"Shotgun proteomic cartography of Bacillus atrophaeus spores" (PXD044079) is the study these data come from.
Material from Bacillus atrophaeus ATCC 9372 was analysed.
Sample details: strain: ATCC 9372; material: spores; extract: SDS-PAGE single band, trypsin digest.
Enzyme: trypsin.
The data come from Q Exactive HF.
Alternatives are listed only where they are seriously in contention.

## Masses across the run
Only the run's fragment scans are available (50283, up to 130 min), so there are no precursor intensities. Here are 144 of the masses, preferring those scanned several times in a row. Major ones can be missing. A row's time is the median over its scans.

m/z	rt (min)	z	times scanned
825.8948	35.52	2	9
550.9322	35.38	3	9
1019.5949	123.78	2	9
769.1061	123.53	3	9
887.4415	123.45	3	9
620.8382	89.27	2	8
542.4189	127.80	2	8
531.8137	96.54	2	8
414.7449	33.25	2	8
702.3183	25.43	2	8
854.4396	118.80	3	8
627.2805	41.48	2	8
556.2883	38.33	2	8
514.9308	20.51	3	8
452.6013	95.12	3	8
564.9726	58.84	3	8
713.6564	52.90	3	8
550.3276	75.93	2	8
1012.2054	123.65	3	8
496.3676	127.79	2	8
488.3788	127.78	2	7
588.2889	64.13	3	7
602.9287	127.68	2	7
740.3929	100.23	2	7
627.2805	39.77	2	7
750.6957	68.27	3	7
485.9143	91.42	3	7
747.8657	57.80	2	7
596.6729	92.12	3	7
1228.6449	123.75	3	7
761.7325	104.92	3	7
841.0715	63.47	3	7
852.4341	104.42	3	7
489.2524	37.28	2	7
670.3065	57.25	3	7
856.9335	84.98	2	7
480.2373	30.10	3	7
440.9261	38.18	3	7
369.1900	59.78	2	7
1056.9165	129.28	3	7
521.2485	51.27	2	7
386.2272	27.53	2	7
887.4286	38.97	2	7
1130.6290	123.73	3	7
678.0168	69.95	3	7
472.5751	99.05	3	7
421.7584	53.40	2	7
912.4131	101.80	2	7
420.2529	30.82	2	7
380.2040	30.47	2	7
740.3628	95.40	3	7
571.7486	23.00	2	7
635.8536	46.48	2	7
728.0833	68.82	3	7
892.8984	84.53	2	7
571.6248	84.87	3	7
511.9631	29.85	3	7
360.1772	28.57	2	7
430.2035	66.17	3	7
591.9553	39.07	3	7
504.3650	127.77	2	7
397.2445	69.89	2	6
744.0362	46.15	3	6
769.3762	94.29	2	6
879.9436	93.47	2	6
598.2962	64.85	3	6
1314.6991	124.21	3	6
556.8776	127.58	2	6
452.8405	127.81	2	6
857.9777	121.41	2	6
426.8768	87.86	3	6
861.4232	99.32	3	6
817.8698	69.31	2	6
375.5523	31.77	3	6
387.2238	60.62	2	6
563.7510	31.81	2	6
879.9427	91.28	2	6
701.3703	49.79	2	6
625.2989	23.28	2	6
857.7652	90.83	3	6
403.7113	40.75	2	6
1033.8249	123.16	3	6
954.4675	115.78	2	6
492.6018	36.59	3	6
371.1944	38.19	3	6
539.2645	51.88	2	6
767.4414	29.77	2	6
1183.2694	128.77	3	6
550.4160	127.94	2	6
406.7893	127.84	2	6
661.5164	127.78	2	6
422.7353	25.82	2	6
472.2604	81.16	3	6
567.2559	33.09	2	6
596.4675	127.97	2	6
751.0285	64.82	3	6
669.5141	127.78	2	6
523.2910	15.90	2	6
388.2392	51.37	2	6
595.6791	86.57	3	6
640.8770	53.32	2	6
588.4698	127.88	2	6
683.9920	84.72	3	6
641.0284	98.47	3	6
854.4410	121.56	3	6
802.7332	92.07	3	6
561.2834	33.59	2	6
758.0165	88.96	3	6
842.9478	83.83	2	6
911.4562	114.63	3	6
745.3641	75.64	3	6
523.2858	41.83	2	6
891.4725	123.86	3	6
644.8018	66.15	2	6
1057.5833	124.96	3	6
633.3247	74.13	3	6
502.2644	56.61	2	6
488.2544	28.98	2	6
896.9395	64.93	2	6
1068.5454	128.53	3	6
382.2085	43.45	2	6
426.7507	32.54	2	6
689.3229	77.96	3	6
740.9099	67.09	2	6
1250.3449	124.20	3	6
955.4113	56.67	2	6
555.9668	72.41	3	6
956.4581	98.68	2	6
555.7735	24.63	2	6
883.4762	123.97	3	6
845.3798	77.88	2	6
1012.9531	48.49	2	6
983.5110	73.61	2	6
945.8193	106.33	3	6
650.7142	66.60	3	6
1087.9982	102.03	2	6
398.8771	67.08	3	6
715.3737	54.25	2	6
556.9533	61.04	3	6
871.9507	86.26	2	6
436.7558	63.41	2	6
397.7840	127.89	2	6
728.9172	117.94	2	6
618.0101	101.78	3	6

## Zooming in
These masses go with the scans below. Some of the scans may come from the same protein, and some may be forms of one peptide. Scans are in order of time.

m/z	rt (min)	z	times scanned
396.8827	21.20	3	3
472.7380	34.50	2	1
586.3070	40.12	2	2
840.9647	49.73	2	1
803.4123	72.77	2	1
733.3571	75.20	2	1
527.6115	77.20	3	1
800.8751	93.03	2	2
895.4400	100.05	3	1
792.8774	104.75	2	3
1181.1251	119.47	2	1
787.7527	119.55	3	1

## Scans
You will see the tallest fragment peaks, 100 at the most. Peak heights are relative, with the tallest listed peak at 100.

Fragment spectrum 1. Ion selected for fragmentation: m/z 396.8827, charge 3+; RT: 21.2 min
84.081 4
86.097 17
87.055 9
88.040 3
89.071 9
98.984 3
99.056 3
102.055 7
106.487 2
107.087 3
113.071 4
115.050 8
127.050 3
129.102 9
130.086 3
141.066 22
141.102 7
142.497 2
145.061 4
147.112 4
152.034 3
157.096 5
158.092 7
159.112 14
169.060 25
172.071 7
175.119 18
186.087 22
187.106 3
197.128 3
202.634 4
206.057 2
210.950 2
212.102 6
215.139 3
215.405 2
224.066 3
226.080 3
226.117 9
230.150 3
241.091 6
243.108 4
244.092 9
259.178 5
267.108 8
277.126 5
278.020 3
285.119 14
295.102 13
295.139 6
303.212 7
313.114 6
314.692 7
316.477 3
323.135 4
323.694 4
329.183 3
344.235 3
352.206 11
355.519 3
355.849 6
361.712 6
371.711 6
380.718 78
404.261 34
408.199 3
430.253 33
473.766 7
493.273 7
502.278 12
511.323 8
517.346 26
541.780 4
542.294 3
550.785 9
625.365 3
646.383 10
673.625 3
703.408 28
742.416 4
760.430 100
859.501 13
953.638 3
Possible sequences:
- ANGSVGGEITKR 99%
Annotated peaks: 760.43: y7 | 380.72: y7(2+) | 404.26: y3 | 430.25: y8(2+) | 703.41: y6 | 517.35: y4 | 169.06: b2-NH3 | 186.09: b2 | 175.12: y1 | 86.10: imm(L/I) | 159.11: SV-CO internal | 859.50: y8 | 502.28: y10(2+) | 352.21: y6(2+) | 646.38: y5 | 129.10: VG-CO internal | 244.09: GGE internal | 87.06: imm(N) | 550.79: y11-NH3(2+) | 115.05: GG internal | 314.69: y5-H2O(2+) | 303.21: y2 | 172.07: NG internal | 102.06: imm(E) | 158.09: a2 | 473.77: y9(2+) | 493.27: y10-H2O(2+) | 313.11: b4-NH3 | 371.71: y7-H2O(2+) | 259.18: y4(2+) | 157.10: VG internal | 323.69: y5(2+) | 243.11: b3 | 145.06: GS internal | 742.42: y7-H2O | 84.08: imm(K-NH3) | 202.63: y3(2+) | 127.05: GS-H2O internal | 230.15: TK internal | 187.11: SV internal | 215.14: IT internal | 197.13: IT-H2O internal | 226.08: b3-NH3

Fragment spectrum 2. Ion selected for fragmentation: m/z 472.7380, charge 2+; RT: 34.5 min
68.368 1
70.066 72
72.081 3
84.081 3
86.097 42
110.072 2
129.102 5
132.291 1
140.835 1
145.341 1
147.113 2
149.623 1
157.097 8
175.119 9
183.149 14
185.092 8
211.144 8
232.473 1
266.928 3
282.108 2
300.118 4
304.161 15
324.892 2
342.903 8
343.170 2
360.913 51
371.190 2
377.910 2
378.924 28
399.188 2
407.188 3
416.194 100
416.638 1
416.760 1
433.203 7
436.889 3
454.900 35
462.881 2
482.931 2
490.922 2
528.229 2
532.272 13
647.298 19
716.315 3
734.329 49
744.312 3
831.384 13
Possible sequences:
- LPSDVEER 99%
Annotated peaks: 416.19: y7(2+) | 70.07: imm(P) | 734.33: y6 | 86.10: imm(L/I) | 647.30: y5 | 304.16: y2 | 183.15: a2 | 532.27: y4 | 831.38: y7 | 175.12: y1 | 157.10: PS-CO internal | 211.14: b2 | 185.09: PS internal | 433.20: y3 | 300.12: PSD internal | 407.19: y7-H2O(2+) | 72.08: imm(V) | 716.32: y6-H2O | 399.19: PSDV internal | 528.23: PSDVE internal | 282.11: PSD-H2O internal

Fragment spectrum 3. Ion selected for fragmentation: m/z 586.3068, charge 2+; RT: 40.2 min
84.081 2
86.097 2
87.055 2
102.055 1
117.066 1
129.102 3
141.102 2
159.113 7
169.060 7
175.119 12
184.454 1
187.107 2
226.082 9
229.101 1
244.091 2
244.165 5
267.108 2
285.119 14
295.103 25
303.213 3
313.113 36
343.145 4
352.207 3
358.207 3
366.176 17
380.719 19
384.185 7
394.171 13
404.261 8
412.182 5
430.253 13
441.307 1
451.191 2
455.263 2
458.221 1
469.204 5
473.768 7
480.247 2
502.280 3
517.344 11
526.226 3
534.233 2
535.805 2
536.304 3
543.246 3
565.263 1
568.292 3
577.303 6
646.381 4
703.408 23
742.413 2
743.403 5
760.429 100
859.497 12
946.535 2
Against scan 1, the neutral mass is about 17.03 Da lighter. Shared peaks include that scan's y6, y6(2+), y7, y7(2+), y8, y8(2+), y9(2+) and y10(2+). Moved by the same mass: scan 1's b2 to 169.06, b3 to 226.08.
Possible sequences:
- AN[Ammonia-loss]GSVGGEITKR 75%
Annotated peaks: 760.43: y7 | 313.11: b4 | 295.10: b4-H2O | 703.41: y6 | 380.72: y7(2+) | 285.12: a4 | 394.17: b5-H2O | 430.25: y8(2+) | 859.50: y8 | 175.12: y1 | 517.34: y4 | 226.08: b3 | 404.26: y3 | 473.77: y9(2+) | 169.06: b2 | 384.19: a5 | 159.11: SV-CO internal | 577.30: prec-H2O(2+) | 743.40: y7-NH3 | 412.18: b5 | 469.20: b6 | 646.38: y5 | 352.21: y6(2+) | 526.23: b7 | 502.28: y10(2+) | 303.21: y2 | 84.08: imm(K-NH3) | 86.10: imm(L/I) | 451.19: b6-H2O | 742.41: y7-H2O | 244.09: GGE internal | 187.11: SV internal | 946.54: y9 | 102.06: imm(E)

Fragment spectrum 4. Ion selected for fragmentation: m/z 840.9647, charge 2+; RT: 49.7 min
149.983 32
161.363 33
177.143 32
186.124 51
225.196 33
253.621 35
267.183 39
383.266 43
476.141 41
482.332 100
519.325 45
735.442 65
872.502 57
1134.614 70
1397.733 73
Possible sequences:
- GKVYVFDHPLIQHK 90%
Annotated peaks: 1397.73: b12 | 1134.61: y9 | 735.44: y6 | 872.50: y7 | 186.12: b2 | 267.18: b3-H2O

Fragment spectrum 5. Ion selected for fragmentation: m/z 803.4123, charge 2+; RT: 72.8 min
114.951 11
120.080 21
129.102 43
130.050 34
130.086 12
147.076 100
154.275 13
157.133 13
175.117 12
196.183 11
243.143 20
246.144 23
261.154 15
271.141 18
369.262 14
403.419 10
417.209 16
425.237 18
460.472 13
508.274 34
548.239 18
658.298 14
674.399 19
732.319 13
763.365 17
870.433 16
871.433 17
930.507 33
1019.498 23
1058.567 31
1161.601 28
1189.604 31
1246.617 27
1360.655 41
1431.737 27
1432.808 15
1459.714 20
Possible sequences:
- RLVSFAQQQMGGGVQ 99%
Annotated peaks: 147.08: y1 | 1360.66: b13 | 130.05: y1-NH3 | 930.51: b8 | 1058.57: b9 | 1189.60: b10 | 1431.74: a14 | 1246.62: b11 | 246.14: y2 | 120.08: imm(F) | 1459.71: b14 | 674.40: b6 | 548.24: y6 | 417.21: y5 | 369.26: b3

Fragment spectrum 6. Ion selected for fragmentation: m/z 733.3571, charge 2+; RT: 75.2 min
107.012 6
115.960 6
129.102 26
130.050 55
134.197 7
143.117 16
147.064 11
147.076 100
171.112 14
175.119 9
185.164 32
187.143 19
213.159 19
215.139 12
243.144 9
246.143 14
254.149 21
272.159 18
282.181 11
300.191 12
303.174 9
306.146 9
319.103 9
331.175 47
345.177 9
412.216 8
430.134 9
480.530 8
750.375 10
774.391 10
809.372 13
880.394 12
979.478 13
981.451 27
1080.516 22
Possible sequences:
- LVSFAQQQM[Oxidation]GGGVQ 90%
Annotated peaks: 147.08: y1 | 130.05: y1-NH3 | 185.16: a2 | 213.16: b2 | 246.14: y2 | 300.19: b3 | 282.18: b3-H2O | 306.15: SFA internal

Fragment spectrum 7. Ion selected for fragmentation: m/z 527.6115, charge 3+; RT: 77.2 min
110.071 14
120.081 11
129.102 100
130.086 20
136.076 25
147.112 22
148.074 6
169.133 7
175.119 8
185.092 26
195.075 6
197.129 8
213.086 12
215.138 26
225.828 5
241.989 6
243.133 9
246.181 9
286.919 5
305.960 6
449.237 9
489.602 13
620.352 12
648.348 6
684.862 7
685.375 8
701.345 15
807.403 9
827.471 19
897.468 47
Possible sequences:
- DPETLKPVEYYVK 99%
Annotated peaks: 129.10: y1-H2O | 897.47: y7 | 215.14: TL internal | 185.09: a2 | 136.08: imm(Y) | 147.11: y1 | 130.09: y1-NH3 | 701.35: y5 | 620.35: y10(2+) | 213.09: b2 | 449.24: y7(2+) | 246.18: y2 | 197.13: PV internal | 169.13: PV-CO internal | 195.08: b2-H2O

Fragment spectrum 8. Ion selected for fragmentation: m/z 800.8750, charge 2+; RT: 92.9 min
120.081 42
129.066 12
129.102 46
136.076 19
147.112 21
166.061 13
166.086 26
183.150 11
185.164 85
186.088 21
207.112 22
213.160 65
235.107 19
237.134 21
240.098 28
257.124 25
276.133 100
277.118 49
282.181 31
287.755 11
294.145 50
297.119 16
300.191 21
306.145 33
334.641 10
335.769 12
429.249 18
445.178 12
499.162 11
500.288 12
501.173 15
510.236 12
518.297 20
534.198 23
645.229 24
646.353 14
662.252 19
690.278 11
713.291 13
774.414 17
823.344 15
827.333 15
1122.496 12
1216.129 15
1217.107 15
Possible sequences:
- LVSFAQQNM[Oxidation]SGQQF 99%
Annotated peaks: 276.13: y2-H2O | 185.16: a2 | 213.16: b2 | 294.15: y2 | 277.12: y2-NH3 | 120.08: imm(F) | 306.15: SFA internal | 282.18: b3-H2O | 166.09: y1 | 257.12: QQ internal | 207.11: SF-CO internal | 300.19: b3 | 186.09: GQ internal | 518.30: b5 | 235.11: SF internal | 429.25: b4-H2O | 774.41: b7 | 827.33: y7 | 646.35: b6 | 713.29: y6 | 500.29: b5-H2O

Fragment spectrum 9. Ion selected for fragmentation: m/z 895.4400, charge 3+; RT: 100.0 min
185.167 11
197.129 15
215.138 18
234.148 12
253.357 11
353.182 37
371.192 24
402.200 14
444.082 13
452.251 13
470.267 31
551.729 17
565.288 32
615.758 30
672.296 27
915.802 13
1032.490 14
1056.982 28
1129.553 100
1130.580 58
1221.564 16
Possible sequences:
- AQNSQNGNSSNQLLVPGAAQAIDQMK 60%
Annotated peaks: 1129.55: y11 | 353.18: y6(2+) | 565.29: y11(2+)

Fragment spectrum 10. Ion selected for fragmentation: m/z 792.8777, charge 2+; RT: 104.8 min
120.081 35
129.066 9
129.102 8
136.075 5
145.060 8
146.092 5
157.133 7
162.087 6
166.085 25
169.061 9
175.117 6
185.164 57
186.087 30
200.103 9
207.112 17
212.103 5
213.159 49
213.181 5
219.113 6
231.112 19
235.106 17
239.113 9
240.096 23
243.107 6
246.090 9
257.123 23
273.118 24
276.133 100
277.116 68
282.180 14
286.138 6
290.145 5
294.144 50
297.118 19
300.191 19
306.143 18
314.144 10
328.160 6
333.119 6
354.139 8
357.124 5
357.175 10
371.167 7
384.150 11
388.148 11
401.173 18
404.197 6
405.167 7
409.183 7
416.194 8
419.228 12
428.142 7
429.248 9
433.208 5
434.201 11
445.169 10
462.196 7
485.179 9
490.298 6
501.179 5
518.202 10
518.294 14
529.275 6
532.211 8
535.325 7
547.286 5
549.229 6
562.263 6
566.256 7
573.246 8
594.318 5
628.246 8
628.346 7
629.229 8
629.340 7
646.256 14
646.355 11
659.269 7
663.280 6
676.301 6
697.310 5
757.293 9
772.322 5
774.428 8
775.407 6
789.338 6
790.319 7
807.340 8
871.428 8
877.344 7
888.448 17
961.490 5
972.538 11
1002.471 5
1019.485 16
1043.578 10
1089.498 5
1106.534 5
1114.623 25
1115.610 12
Relative to scan 8, the neutral mass is about 15.99 Da lighter. The peaks in common include scan 8's b2, b3, b5, b6, b7, y1 and y2. Moved by the same mass: scan 8's y6 to 697.31.
Possible sequences:
- LVSFAQQNMSGQQF 99%
Annotated peaks: 276.13: y2-H2O | 277.12: y2-NH3 | 185.16: a2 | 294.14: y2 | 213.16: b2 | 120.08: imm(F) | 166.09: y1 | 273.12: SGQ internal | 300.19: b3 | 306.14: SFA internal | 888.45: b8 | 1019.49: b9 | 282.18: b3-H2O | 518.29: b5 | 434.20: SFAQ internal | 646.36: b6 | 314.14: GQQ internal | 429.25: b4-H2O | 871.43: b8-NH3 | 774.43: b7 | 566.26: y5 | 462.20: y4-NH3 | 371.17: QQN internal | 629.34: b6-NH3 | 628.35: b6-H2O | 490.30: a5 | 328.16: AQQ internal | 549.23: y5-NH3 | 333.12: NMS internal | 697.31: y6 | 1106.53: b10 | 1002.47: b9-NH3 | 1089.50: b10-NH3

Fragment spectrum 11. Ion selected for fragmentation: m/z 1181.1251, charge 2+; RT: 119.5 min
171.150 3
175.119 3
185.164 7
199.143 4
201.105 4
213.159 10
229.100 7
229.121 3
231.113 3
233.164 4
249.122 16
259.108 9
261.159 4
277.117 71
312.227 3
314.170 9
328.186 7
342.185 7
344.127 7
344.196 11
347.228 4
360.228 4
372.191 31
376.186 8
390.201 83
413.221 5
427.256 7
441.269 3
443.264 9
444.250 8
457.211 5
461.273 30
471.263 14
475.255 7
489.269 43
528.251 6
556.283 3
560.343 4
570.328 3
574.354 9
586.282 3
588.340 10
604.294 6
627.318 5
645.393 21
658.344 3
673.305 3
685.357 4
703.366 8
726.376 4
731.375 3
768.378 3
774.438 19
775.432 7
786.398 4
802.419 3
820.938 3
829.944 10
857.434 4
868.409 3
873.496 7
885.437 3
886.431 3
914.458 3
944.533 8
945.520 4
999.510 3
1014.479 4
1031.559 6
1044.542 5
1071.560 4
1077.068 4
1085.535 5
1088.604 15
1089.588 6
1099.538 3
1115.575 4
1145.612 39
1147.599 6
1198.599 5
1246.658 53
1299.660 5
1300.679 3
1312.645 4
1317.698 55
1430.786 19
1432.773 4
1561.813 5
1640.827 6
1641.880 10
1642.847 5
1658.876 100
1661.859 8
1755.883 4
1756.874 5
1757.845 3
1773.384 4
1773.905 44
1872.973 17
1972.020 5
Possible sequences:
- EFIVVDPMLATGGSAVEAINSLK 99%
Annotated peaks: 1658.88: y17 | 390.20: b3 | 277.12: b2 | 1317.70: y14 | 1246.66: y13 | 1773.91: y18 | 489.27: b4 | 1145.61: y12 | 372.19: b3-H2O | 461.27: y4 | 645.39: y6 | 774.44: y7 | 1430.79: y15 | 1872.97: y19 | 249.12: a2 | 1088.60: y11 | 471.26: b4-H2O | 213.16: IV internal | 588.34: b5 | 829.94: y17(2+) | 314.17: VVD internal | 259.11: b2-H2O | 443.26: y4-H2O | 574.35: y5 | 944.53: y9 | 444.25: y4-NH3 | 703.37: b6 | 873.50: y8 | 342.19: PML internal | 185.16: IV-CO internal | 229.10: PM internal | 344.13: DPM internal | 427.26: IVVD internal | 1031.56: y10 | 1561.81: y16 | 457.21: DPML internal | 413.22: PMLA internal | 1044.54: b9 | 1756.87: y18-NH3 | 1198.60: b11-H2O | 1972.02: y20 | 685.36: b6-H2O | 560.34: a5 | 201.11: PM-CO internal | 347.23: y3 | 1115.58: b10 | 261.16: FI internal | 360.23: FIV internal | 233.16: FI-CO internal | 199.14: VV internal | 1755.88: y18-H2O | 1071.56: y11-NH3 | 1312.65: b13-H2O | 570.33: b5-H2O | 820.94: y17-H2O(2+) | 1300.68: y14-NH3 | 312.23: IVV internal | 171.15: VV-CO internal

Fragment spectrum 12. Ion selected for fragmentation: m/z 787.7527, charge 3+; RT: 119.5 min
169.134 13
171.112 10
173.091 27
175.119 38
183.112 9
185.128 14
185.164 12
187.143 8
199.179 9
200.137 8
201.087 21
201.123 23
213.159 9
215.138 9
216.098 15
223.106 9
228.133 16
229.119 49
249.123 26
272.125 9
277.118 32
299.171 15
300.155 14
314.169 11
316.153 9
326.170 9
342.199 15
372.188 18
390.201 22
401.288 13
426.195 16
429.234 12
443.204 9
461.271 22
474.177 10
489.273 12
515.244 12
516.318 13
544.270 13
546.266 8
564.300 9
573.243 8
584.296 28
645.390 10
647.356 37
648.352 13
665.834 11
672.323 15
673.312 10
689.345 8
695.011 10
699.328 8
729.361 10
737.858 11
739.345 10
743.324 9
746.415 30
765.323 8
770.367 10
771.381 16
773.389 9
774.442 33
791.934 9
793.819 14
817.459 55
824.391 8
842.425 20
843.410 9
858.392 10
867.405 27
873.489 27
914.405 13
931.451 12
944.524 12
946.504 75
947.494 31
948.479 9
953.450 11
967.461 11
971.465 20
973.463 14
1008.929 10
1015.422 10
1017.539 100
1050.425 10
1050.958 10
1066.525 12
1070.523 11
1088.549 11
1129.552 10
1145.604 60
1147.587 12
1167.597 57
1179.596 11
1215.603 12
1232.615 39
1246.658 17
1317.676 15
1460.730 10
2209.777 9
The same neutral mass as scan 11, in a different charge state and at about the same time. Shared peaks include scan 11's y4, y6, y7, y8, y9, y12, y13 and y14.
Possible sequences:
- EFIVVDPMLATGGSAVEAINSLK 99%
Annotated peaks: 1145.60: y12 | 774.44: y7 | 277.12: b2 | 873.49: y8 | 249.12: a2 | 461.27: y4 | 390.20: b3 | 372.19: b3-H2O | 1246.66: y13 | 1317.68: y14 | 944.52: y9 | 931.45: b8 | 489.27: b4 | 645.39: y6 | 564.30: y12-H2O(2+)
Probable co-eluting peptide: IDLSQAEAVMDLIR, 2+, precursor 787.42. Ions: 175.12: y1 | 229.12: b2 | 342.20: b3 | 401.29: y3 | 429.23: b4 | 746.42: y6 | 817.46: y7 | 946.50: y8 | 1017.54: y9 | 1460.73: y13

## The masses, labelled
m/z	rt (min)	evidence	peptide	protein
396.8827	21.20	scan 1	ANGSVGGEITKR	Small acid-soluble spore protein (Alpha-type SASP) (A0ABM5M0D1)
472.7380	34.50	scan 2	LPSDVEER	upp
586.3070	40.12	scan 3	AN[Ammonia-loss]GSVGGEITKR (uncertain)	Small acid-soluble spore protein (Alpha-type SASP) (A0ABM5M0D1), if the peptide is right
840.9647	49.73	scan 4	GKVYVFDHPLIQHK	upp
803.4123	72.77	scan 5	RLVSFAQQQMGGGVQ	a variant or close relative of Small acid-soluble spore protein (Alpha-type SASP) (A0ABM5M0D1)
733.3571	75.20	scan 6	LVSFAQQQM[Oxidation]GGGVQ	a variant or close relative of Small acid-soluble spore protein (Alpha-type SASP) (A0ABM5M0D1)
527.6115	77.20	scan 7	DPETLKPVEYYVK	upp
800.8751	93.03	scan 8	LVSFAQQNM[Oxidation]SGQQF	Small acid-soluble spore protein (Alpha-type SASP) (A0ABM5M0D1)
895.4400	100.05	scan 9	AQNSQNGNSSNQLLVPGAAQAIDQMK (uncertain)	Small acid-soluble spore protein (Alpha-type SASP) (A0ABM5M0D1), if the peptide is right
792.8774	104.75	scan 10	LVSFAQQNMSGQQF	Small acid-soluble spore protein (Alpha-type SASP) (A0ABM5M0D1)
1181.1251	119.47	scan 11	EFIVVDPMLATGGSAVEAINSLK	upp
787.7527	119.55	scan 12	EFIVVDPMLATGGSAVEAINSLK	upp

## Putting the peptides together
- Scans 1, 5, 6, 8 and 10: 4 peptides of Small acid-soluble spore protein (Alpha-type SASP) (BATR1942_12520, A0ABM5M0D1) or of its close relatives. Scans 3 and 9 may belong here too.
- Scans 2, 4, 7, 11 and 12: 4 peptides of Uracil phosphoribosyltransferase (upp, A0ABM5M1W8). These scans cover residues 2-15 and 105-148 of its 209 residues.